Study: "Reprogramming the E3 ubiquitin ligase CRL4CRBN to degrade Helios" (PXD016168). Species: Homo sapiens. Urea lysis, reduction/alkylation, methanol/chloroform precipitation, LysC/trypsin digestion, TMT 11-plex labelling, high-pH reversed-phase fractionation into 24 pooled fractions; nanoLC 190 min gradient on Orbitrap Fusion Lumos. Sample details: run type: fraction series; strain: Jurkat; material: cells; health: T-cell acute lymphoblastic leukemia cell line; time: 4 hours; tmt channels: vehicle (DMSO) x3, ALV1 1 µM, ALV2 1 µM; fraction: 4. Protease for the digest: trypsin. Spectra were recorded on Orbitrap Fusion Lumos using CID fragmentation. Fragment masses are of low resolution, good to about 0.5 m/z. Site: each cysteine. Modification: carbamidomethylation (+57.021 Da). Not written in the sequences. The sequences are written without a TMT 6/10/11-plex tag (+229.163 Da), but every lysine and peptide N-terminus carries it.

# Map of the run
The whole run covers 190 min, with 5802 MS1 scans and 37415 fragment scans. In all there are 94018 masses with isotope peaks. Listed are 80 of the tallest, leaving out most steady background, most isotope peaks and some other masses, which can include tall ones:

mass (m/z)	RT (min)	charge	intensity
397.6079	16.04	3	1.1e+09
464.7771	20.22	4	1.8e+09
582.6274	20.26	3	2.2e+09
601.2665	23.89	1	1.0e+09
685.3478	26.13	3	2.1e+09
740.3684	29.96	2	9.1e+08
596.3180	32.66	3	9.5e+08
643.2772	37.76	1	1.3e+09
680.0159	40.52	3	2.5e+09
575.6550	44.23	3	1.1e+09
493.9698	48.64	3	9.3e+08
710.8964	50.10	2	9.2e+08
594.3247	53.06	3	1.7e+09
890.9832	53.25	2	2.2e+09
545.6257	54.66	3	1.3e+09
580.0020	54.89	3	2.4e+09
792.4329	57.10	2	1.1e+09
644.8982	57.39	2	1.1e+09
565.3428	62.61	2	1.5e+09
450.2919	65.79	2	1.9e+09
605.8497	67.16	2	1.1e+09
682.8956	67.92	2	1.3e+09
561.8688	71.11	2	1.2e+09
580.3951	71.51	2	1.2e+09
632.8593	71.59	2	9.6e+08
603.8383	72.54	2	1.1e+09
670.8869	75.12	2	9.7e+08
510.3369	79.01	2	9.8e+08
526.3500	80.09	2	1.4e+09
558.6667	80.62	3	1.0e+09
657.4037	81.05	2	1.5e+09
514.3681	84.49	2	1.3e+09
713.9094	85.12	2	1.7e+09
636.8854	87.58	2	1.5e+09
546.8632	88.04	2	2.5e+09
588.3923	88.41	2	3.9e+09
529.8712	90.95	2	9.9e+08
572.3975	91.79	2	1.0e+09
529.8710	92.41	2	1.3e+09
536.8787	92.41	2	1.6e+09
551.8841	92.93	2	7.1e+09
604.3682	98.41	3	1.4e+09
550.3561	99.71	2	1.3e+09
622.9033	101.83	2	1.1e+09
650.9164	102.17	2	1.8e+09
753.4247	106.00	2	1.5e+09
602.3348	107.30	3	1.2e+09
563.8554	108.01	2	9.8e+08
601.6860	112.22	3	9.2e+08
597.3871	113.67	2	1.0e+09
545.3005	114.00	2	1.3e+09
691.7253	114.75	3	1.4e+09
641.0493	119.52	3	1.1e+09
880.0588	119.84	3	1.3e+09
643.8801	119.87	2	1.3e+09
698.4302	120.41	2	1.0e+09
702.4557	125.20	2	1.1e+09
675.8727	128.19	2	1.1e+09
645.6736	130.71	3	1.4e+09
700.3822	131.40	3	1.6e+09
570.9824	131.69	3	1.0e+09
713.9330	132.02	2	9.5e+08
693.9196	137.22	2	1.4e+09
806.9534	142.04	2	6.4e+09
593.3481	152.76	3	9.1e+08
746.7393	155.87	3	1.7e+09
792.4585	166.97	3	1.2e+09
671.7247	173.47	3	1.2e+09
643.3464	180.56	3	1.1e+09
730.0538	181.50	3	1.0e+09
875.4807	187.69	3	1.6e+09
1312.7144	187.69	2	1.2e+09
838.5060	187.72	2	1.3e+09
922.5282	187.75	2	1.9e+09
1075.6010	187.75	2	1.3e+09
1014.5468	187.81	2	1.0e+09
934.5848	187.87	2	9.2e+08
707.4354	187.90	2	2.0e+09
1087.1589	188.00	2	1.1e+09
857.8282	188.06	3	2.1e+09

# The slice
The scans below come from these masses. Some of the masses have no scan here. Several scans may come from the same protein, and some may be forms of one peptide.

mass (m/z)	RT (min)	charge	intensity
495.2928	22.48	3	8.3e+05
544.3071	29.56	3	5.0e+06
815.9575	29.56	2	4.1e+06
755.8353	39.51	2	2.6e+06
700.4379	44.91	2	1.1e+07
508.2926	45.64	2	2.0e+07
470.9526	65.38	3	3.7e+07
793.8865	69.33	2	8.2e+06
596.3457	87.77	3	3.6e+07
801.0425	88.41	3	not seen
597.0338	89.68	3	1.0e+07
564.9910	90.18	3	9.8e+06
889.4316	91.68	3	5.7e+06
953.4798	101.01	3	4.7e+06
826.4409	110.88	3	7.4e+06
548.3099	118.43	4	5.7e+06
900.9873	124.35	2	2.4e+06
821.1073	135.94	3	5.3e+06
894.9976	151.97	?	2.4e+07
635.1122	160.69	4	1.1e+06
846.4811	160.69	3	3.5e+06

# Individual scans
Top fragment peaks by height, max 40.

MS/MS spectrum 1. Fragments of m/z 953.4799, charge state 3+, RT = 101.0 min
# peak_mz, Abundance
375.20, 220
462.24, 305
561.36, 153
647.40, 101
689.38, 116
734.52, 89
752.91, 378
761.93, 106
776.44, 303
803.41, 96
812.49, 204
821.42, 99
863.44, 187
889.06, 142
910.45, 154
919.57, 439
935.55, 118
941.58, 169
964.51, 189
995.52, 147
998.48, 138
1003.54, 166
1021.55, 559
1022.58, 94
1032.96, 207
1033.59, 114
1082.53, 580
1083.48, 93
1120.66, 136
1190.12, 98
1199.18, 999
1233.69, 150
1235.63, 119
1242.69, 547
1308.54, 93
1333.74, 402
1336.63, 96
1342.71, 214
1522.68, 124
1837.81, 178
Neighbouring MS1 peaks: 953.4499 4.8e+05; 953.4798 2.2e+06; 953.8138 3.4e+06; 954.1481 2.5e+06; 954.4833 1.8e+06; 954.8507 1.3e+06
Candidate: AFQASSSSSPETLTDVGTSSQVSSLR
ID confidence: 99%
Source protein: Protein FAM221A (FAM221A, A4D161)
Annotated peaks:
* 375.20 = y3
* 462.24 = y4
* 561.36 = y5
* 647.40 = b4
* 689.38 = y6
* 734.52 = b5
* 752.91 = b13-H2O++
* 761.93 = b13++
* 776.44 = y7
* 803.41 = b6-H2O or b14-H2O++
* 812.49 = b14++
* 821.42 = b6
* 863.44 = y8
* 889.06 = y17++
* 910.45 = b16-H2O++
* 919.57 = b16++
* 964.51 = y9
* 995.52 = b8
* 998.48 = b18++
* 1003.54 = y10-H2O
* 1021.55 = y10
* 1022.58 = y10 M+1
* 1032.96 = b19-H2O++
* 1082.53 = b9
* 1083.48 = b9 M+1
* 1120.66 = y11
* 1190.12 = b22-H2O++
* 1199.18 = b22++
* 1233.69 = b23-H2O++
* 1235.63 = y12
* 1242.69 = b23++
* 1308.54 = b11
* 1333.74 = b25-H2O++
* 1336.63 = y13
* 1342.71 = b25++
* 1522.68 = b13
* 1837.81 = b16

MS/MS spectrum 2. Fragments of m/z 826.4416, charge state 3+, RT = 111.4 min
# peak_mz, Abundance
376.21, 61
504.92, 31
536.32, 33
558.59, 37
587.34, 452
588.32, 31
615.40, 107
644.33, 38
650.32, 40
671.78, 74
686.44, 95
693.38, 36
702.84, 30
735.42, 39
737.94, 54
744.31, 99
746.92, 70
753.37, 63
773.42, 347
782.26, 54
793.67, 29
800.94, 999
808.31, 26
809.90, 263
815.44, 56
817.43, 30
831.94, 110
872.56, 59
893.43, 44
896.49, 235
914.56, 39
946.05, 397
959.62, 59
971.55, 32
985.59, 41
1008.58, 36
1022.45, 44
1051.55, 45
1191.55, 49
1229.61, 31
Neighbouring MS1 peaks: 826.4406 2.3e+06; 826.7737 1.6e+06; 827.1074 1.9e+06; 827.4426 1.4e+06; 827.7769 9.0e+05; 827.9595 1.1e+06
Candidate: LM(ox)PENPTYAETAVEVPNK
ID confidence: 90%
Source protein: E3 ubiquitin-protein ligase listerin (LTN1, O94822)
Annotated peaks:
* 376.21 = y1
* 587.34 = y3 or b3
* 686.44 = y4
* 737.94 = b11-H2O++
* 746.92 = b11++
* 773.42 = b12-H2O++
* 782.26 = b12++
* 815.44 = y5
* 831.94 = b13++
* 872.56 = y14-H2O++
* 896.49 = b14++ or y6-H2O
* 914.56 = y6
* 946.05 = b15++ or y15++
* 1051.55 = b17++
* 1191.55 = b8

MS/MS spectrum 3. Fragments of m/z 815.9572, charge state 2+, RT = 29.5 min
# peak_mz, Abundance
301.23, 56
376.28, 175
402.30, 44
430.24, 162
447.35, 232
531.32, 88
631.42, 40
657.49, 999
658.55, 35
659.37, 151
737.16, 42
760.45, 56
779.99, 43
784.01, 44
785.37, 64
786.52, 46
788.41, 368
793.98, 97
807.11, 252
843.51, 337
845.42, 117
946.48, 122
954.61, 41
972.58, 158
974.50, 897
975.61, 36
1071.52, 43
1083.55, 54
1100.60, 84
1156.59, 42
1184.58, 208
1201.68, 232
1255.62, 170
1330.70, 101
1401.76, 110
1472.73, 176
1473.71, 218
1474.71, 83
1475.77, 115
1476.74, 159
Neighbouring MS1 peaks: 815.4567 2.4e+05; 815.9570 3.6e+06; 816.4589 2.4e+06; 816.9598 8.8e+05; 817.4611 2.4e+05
Candidate: AETQEGEPIAK
ID confidence: 99%
Source protein: Peptidyl-prolyl cis-trans isomerase E (PPIE, Q9UNP9)
Annotated peaks:
* 301.23 = b1
* 376.28 = y1
* 402.30 = a2
* 430.24 = b2
* 447.35 = y2
* 531.32 = b3
* 631.42 = a4
* 657.49 = y4
* 658.55 = y4 M+1
* 659.37 = b4
* 760.45 = a5
* 788.41 = b5
* 807.11 = prec-H2O++
* 843.51 = y6
* 845.42 = b6
* 946.48 = a7
* 954.61 = y7-H2O
* 972.58 = y7
* 974.50 = b7
* 975.61 = b7 M+1
* 1071.52 = b8
* 1083.55 = y8-NH3
* 1100.60 = y8
* 1156.59 = a9
* 1184.58 = b9
* 1201.68 = y9
* 1255.62 = b10
* 1330.70 = y10

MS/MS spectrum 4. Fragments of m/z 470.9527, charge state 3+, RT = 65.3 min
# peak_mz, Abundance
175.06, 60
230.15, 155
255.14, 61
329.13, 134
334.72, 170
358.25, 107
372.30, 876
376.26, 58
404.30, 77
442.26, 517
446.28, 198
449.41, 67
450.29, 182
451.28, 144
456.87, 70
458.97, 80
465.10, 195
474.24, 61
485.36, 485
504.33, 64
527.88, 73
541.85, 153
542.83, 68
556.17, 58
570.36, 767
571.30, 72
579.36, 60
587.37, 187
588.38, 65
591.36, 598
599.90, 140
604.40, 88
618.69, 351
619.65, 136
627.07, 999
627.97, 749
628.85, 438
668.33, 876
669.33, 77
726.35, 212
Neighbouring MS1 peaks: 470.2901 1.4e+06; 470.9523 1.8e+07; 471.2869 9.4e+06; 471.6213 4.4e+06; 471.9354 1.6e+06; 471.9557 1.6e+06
Candidate: PFLRPELGPR
ID confidence: 99%
Source protein: Ubiquitin conjugation factor E4 B (UBE4B, O95155)
Annotated peaks:
* 175.06 = y1
* 255.14 = y2-NH3
* 329.13 = y3
* 334.72 = y6++
* 372.30 = b4++
* 442.26 = y4
* 446.28 = a2
* 465.10 = prec-H2O+++
* 474.24 = b2
* 485.36 = b6++
* 541.85 = b7++
* 570.36 = b8++
* 587.37 = b3
* 588.38 = b3 M+1
* 618.69 = b9++
* 668.33 = y6
* 669.33 = y6 M+1
* 726.35 = b4-NH3

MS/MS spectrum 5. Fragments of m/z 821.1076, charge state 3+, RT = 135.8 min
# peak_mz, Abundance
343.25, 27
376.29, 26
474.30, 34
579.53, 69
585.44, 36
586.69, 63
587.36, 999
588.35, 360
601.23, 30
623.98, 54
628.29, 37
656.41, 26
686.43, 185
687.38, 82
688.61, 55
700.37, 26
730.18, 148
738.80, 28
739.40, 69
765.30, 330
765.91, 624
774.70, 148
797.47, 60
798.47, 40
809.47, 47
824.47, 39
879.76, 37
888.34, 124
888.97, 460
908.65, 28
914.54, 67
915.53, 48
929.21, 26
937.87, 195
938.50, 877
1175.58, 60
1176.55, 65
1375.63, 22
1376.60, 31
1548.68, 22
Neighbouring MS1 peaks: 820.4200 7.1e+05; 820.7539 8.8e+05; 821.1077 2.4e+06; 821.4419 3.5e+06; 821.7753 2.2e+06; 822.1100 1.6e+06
Relative to scan 2, the neutral mass is about 16.00 Da lighter. Recurring here: that scan's y1, y4 and y6. Moved by the same mass, divided by the ion's charge: scan 2's b8 to 1175.58, b11++ to 738.80, b12++ to 774.70.
Candidate: LMPENPTYAETAVEVPNK
ID confidence: 99%
Source protein: E3 ubiquitin-protein ligase listerin (LTN1, O94822)
Annotated peaks:
* 343.25 = b1
* 376.29 = y1
* 474.30 = b2
* 587.36 = y3
* 588.35 = y3 M+1
* 623.98 = b9++
* 686.43 = y4
* 687.38 = y4 M+1
* 700.37 = b4
* 730.18 = b11-H2O++
* 738.80 = b11++
* 765.30 = b12-H2O++
* 774.70 = b12++
* 888.34 = b14++
* 914.54 = y6
* 915.53 = y6 M+1
* 929.21 = b15-H2O++
* 937.87 = b15++
* 1175.58 = b8
* 1375.63 = b10

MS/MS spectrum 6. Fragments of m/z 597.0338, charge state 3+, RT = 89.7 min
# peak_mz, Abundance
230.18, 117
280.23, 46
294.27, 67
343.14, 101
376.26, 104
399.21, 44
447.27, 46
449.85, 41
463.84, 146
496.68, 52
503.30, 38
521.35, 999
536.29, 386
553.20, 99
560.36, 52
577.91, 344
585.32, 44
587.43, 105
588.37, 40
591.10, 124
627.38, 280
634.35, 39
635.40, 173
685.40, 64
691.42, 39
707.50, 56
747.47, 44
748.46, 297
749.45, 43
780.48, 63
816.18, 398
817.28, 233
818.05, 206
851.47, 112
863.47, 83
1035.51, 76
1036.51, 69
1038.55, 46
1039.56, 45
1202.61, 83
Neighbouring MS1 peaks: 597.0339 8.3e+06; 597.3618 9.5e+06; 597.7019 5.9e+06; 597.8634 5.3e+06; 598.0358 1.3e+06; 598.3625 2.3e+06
Candidate: KPLEDLVCK
ID confidence: 99%
Source protein: E3 ubiquitin-protein ligase listerin (LTN1, O94822)
Annotated peaks:
* 294.27 = b1++
* 343.14 = b2++
* 376.26 = y1
* 399.21 = b3++
* 463.84 = b4++
* 496.68 = y6++
* 521.35 = b5++
* 536.29 = y2
* 553.20 = y7++
* 577.91 = b6++
* 587.43 = b1
* 588.37 = b1 M+1
* 591.10 = prec-H2O+++
* 627.38 = b7++
* 635.40 = y3
* 707.50 = b8++
* 748.46 = y4
* 749.45 = y4 M+1
* 780.48 = b3-NH3
* 863.47 = y5
* 1202.61 = y8

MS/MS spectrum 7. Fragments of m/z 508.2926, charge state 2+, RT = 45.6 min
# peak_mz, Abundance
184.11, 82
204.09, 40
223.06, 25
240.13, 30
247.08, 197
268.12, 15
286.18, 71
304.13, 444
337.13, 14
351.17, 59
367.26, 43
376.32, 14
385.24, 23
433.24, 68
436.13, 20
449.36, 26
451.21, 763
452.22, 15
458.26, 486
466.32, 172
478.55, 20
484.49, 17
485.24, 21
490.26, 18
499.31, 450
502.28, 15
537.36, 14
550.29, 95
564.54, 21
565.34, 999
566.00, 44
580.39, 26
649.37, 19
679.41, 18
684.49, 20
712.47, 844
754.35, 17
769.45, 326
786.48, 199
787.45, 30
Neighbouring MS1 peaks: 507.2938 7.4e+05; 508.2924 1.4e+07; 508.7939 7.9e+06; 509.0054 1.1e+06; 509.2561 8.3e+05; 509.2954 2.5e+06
Candidate: HVVFGEV
ID confidence: 99%
Source protein: Peptidyl-prolyl cis-trans isomerase E (PPIE, Q9UNP9)
Annotated peaks:
* 247.08 = y2
* 286.18 = y3-H2O
* 304.13 = y3
* 367.26 = b1
* 385.24 = b5++
* 433.24 = y4-H2O
* 451.21 = y4
* 452.22 = y4 M+1
* 466.32 = b2
* 499.31 = prec-H2O++
* 537.36 = a3
* 550.29 = y5
* 565.34 = b3
* 684.49 = a4
* 712.47 = b4
* 769.45 = b5

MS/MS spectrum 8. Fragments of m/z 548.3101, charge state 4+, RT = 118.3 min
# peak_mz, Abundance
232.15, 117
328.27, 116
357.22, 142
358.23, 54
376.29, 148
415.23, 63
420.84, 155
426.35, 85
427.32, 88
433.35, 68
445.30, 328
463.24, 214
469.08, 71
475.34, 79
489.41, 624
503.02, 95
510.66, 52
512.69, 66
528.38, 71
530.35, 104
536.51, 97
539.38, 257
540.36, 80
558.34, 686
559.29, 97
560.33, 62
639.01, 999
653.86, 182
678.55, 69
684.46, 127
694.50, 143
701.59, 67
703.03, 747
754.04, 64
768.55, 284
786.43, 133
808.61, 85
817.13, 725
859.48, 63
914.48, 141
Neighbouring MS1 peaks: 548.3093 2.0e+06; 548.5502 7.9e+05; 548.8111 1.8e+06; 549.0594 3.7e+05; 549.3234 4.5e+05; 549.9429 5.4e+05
Candidate: QSLPMQWLHRPLLEGR
ID confidence: 99%
Source protein: E3 ubiquitin-protein ligase listerin (LTN1, O94822)
Annotated peaks:
* 232.15 = y2
* 328.27 = b4++
* 426.35 = y10+++
* 427.32 = b2-H2O
* 445.30 = b2
* 469.08 = y11+++
* 489.41 = y8++
* 503.02 = b10+++
* 512.69 = y12+++
* 530.35 = a3
* 558.34 = b3
* 559.29 = b3 M+1
* 639.01 = y10++
* 653.86 = b14+++
* 684.46 = y6
* 703.03 = y11++
* 754.04 = b10++
* 768.55 = y12++
* 786.43 = b5
* 817.13 = y13++
* 859.48 = b12++
* 914.48 = b6

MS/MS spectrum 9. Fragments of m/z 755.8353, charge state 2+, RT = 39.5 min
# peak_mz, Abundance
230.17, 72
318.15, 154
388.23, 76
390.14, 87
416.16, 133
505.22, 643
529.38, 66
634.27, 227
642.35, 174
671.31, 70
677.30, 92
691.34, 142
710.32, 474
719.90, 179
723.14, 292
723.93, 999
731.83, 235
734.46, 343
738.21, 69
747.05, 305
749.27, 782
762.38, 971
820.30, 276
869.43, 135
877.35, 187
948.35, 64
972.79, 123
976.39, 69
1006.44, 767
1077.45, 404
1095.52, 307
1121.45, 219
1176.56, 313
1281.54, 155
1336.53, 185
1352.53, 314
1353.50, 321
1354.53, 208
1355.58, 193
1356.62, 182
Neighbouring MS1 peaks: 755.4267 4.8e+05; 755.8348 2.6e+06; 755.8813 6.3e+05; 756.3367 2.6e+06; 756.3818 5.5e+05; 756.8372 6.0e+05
Candidate: CDEDAWAVCR
ID confidence: 99%
Source protein: EF-hand calcium-binding domain-containing protein 7 (EFCAB7, A8K855)
Annotated peaks:
* 318.15 = y2-NH3
* 390.14 = b1
* 416.16 = y3-H2O
* 505.22 = y4 or b2
* 634.27 = b3
* 691.34 = y5
* 747.05 = prec-H2O++
* 749.27 = b4
* 762.38 = y6
* 820.30 = b5
* 877.35 = y7
* 1006.44 = y8
* 1077.45 = b7
* 1121.45 = y9
* 1176.56 = b8
* 1336.53 = b9

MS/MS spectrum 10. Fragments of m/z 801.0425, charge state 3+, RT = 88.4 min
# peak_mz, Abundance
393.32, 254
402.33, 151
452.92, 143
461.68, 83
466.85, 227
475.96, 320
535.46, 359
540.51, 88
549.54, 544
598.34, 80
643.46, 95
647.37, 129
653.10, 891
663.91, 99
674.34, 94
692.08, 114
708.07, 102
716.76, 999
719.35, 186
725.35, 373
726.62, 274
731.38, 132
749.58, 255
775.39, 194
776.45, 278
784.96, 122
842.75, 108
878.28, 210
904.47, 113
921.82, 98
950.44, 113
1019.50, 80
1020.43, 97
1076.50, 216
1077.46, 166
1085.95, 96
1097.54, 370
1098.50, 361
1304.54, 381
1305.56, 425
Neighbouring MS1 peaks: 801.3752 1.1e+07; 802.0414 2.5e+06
Candidate: YDHGTFFPMGDEGASSQIGR
ID confidence: 99%
Source protein: Protein deacetylase HDAC6 (HDAC6, Q9UBN7)
Annotated peaks:
* 393.32 = b1
* 402.33 = b5++
* 452.92 = y9++
* 475.96 = b6++
* 549.54 = b7++
* 647.37 = y6
* 653.10 = y13++
* 674.34 = a4
* 692.08 = b10++
* 726.62 = y14++
* 749.58 = b11++
* 775.39 = y8
* 842.75 = b13++
* 904.47 = y9
* 921.82 = b15++
* 950.44 = b6
* 1019.50 = y10
* 1020.43 = b17-NH3++ or b17-H2O++
* 1076.50 = y11
* 1077.46 = y11 M+1
* 1085.95 = b18++
* 1097.54 = b7
* 1304.54 = y13

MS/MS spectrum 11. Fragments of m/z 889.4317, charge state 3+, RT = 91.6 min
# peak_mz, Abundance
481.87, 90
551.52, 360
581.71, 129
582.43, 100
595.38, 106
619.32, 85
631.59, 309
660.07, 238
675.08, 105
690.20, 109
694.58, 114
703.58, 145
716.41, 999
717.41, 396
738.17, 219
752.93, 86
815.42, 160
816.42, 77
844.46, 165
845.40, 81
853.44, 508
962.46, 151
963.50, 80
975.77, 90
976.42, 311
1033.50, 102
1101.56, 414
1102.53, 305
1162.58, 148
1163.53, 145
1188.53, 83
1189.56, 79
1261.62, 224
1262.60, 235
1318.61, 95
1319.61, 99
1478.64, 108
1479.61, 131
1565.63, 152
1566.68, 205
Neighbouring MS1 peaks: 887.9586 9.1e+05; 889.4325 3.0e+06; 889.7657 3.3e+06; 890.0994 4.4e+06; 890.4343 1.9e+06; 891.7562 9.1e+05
Candidate: TQCPVFAEVGCSPCGAPDQK
ID confidence: 99%
Source protein: Probable E3 ubiquitin-protein ligase HECTD4 (HECTD4, Q9Y4D8)
Annotated peaks:
* 481.87 = b6++
* 551.52 = y8++
* 619.32 = y3 or b3
* 631.59 = b9++
* 660.07 = b10++
* 675.08 = y10++
* 703.58 = y11++
* 716.41 = y4
* 717.41 = y4 M+1
* 752.93 = y12++
* 815.42 = b5
* 816.42 = b5 M+1
* 844.46 = y6
* 845.40 = y6 M+1
* 962.46 = b6
* 963.50 = b6 M+1
* 975.77 = y16++ or b16++
* 1033.50 = b7
* 1101.56 = y8
* 1102.53 = y8 M+1
* 1162.58 = b8
* 1188.53 = y9
* 1261.62 = b9
* 1318.61 = b10
* 1319.61 = b10 M+1
* 1478.64 = b11
* 1565.63 = b12

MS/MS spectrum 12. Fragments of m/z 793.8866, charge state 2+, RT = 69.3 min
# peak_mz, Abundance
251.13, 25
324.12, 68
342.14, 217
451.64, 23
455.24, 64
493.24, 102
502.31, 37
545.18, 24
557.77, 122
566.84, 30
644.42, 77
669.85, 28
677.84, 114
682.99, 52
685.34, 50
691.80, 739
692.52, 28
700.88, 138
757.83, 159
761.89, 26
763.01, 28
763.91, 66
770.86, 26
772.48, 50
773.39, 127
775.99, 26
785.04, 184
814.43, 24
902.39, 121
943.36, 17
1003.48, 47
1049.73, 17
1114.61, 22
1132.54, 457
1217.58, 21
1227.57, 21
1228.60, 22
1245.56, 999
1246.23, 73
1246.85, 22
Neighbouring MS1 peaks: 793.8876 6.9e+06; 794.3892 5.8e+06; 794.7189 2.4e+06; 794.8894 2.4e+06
Candidate: SNNVEETEIHW
ID confidence: 99%
Source protein: Protein TASOR (TASOR, Q9UK61)
Annotated peaks:
* 324.12 = y2-H2O
* 342.14 = y2
* 455.24 = y3
* 545.18 = b3
* 644.42 = b4
* 685.34 = y5
* 691.80 = b10++
* 773.39 = b5
* 785.04 = prec-H2O++
* 814.43 = y6
* 902.39 = b6
* 943.36 = y7
* 1003.48 = b7
* 1114.61 = b8-H2O
* 1132.54 = b8
* 1217.58 = a9
* 1227.57 = b9-H2O
* 1228.60 = b9-NH3
* 1245.56 = b9

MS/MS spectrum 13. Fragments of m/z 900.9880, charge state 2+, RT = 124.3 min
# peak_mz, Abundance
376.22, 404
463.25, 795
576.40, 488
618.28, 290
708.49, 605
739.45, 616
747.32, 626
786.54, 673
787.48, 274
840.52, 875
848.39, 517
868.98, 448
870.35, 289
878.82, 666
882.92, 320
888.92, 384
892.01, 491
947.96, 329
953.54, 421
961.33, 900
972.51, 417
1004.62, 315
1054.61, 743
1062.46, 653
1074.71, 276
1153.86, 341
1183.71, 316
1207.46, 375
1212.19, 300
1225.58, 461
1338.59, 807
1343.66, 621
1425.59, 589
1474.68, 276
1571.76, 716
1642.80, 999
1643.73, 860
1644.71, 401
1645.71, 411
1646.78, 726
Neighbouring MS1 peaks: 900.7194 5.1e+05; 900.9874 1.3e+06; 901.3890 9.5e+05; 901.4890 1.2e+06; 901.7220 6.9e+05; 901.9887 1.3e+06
Candidate: PMCETLTYISK
ID confidence: 99%
Source protein: E3 ubiquitin-protein ligase listerin (LTN1, O94822)
Annotated peaks:
* 376.22 = y1
* 463.25 = y2
* 576.40 = y3
* 618.28 = b3
* 739.45 = y4
* 747.32 = b4
* 840.52 = y5
* 848.39 = b5
* 892.01 = prec-H2O++
* 953.54 = y6
* 961.33 = b6
* 1054.61 = y7
* 1062.46 = b7
* 1183.71 = y8
* 1225.58 = b8
* 1338.59 = b9
* 1343.66 = y9
* 1425.59 = b10
* 1474.68 = y10

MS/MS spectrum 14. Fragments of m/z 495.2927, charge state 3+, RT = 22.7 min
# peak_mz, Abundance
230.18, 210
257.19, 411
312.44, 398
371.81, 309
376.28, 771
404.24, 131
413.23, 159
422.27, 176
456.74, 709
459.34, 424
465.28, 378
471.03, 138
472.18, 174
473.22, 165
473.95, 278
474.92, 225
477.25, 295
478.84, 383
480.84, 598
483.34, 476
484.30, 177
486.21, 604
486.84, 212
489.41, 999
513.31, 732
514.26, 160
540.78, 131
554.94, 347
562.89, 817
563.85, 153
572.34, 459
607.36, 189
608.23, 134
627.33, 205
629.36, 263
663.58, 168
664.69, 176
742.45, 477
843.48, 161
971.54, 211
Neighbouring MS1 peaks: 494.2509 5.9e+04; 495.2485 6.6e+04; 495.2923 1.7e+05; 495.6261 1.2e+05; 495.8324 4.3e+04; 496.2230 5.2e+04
Candidate: NIN(deam)GITQHK
ID confidence: 95%
Source protein: Serrate RNA effector molecule homolog (SRRT, Q9BXP5)
Annotated peaks:
* 257.19 = y2++
* 371.81 = y4++ or b5++
* 376.28 = y1
* 413.23 = b6-H2O++
* 422.27 = b6++
* 456.74 = y6++
* 477.25 = b7-H2O++
* 486.21 = b7++
* 489.41 = prec-H2O+++
* 513.31 = y2
* 554.94 = b8++
* 572.34 = b3
* 629.36 = b4
* 742.45 = y4 or b5
* 843.48 = b6
* 971.54 = b7

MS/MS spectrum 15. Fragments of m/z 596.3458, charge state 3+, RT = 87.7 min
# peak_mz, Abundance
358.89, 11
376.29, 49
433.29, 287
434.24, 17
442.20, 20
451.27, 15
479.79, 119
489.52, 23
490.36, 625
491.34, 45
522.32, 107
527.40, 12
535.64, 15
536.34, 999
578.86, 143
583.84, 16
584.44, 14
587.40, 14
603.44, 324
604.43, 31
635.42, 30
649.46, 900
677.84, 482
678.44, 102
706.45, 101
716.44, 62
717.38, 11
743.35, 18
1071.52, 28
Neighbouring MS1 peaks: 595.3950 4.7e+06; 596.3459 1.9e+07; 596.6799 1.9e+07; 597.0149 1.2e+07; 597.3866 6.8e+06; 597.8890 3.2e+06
Candidate: NHDFSAGLIIGGK
ID confidence: 99%
Source protein: Probable ATP-dependent RNA helicase DDX10 (DDX10, Q13206)
Annotated peaks:
* 376.29 = y1
* 433.29 = y2
* 434.24 = y2 M+1
* 479.79 = b7++ or y8++
* 490.36 = y3
* 491.34 = y3 M+1
* 536.34 = b8++
* 603.44 = y4
* 604.43 = y4 M+1
* 649.46 = b10++
* 677.84 = b11++
* 706.45 = b12++
* 716.44 = y5
* 717.38 = y5 M+1
* 743.35 = b4
* 1071.52 = b8

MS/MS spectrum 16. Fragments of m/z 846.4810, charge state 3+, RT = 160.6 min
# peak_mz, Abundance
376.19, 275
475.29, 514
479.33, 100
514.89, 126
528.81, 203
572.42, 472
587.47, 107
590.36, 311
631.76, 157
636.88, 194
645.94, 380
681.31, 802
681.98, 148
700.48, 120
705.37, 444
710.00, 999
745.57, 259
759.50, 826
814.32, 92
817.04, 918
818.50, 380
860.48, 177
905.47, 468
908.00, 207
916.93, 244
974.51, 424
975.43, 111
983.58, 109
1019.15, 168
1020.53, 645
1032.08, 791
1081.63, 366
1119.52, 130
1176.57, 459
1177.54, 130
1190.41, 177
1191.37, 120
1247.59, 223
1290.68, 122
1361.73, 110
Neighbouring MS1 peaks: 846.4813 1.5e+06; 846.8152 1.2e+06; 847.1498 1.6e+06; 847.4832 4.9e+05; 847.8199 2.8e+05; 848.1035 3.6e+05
Candidate: KLPCVSFAGVDSLDDVK
ID confidence: 99%
Source protein: Protein TASOR (TASOR, Q9UK61)
Annotated peaks:
* 376.19 = y1
* 475.29 = y2
* 479.33 = b4++
* 528.81 = b5++
* 572.42 = b6++
* 587.47 = b1
* 590.36 = y3
* 645.94 = b7++
* 681.31 = b8++
* 700.48 = b2
* 705.37 = y4
* 710.00 = b9++
* 759.50 = b10++
* 817.04 = b11++
* 818.50 = y5
* 860.48 = b12++
* 905.47 = y6
* 908.00 = b13-H2O++
* 916.93 = b13++
* 974.51 = b14++
* 1020.53 = y7
* 1032.08 = b15++
* 1081.63 = b16++
* 1119.52 = y8
* 1176.57 = y9
* 1177.54 = y9 M+1
* 1247.59 = y10
* 1290.68 = b7
* 1361.73 = b8

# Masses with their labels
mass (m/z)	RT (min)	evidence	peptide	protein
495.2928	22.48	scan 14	NIN(deam)GITQHK	SRRT
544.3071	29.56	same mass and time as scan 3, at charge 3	AETQEGEPIAK	PPIE
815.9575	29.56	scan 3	AETQEGEPIAK	PPIE
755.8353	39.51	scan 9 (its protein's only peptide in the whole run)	CDEDAWAVCR	EFCAB7 (rests on one peptide)
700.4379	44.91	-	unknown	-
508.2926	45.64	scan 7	HVVFGEV	PPIE
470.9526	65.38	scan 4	PFLRPELGPR	UBE4B
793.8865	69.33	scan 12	SNNVEETEIHW	TASOR
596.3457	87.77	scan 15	NHDFSAGLIIGGK	DDX10
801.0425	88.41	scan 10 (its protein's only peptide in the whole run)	YDHGTFFPMGDEGASSQIGR	HDAC6 (rests on one peptide)
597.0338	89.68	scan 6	KPLEDLVCK	LTN1
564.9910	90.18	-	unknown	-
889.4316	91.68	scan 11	TQCPVFAEVGCSPCGAPDQK	HECTD4
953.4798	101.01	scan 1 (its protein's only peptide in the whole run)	AFQASSSSSPETLTDVGTSSQVSSLR	FAM221A (rests on one peptide)
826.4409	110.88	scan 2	LM(ox)PENPTYAETAVEVPNK	LTN1
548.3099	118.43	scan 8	QSLPMQWLHRPLLEGR	LTN1
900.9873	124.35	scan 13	PMCETLTYISK	LTN1
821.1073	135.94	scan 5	LMPENPTYAETAVEVPNK	LTN1
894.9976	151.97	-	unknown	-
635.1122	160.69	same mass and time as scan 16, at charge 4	KLPCVSFAGVDSLDDVK	TASOR
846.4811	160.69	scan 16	KLPCVSFAGVDSLDDVK	TASOR

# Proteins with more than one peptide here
- Scans 2, 5, 6, 8 and 13: 4 peptides of E3 ubiquitin-protein ligase listerin (LTN1, O94822). These scans cover residues 588-596, 959-974, 1345-1355 and 1519-1536 of its 1766 residues.
- Scans 3 and 7: 2 peptides of Peptidyl-prolyl cis-trans isomerase E (PPIE, Q9UNP9). These scans cover residues 124-134 and 262-268 of its 301 residues.
- Scans 12 and 16: 2 peptides of Protein TASOR (TASOR, Q9UK61). These scans cover residues 905-915 and 1299-1315 of its 1670 residues.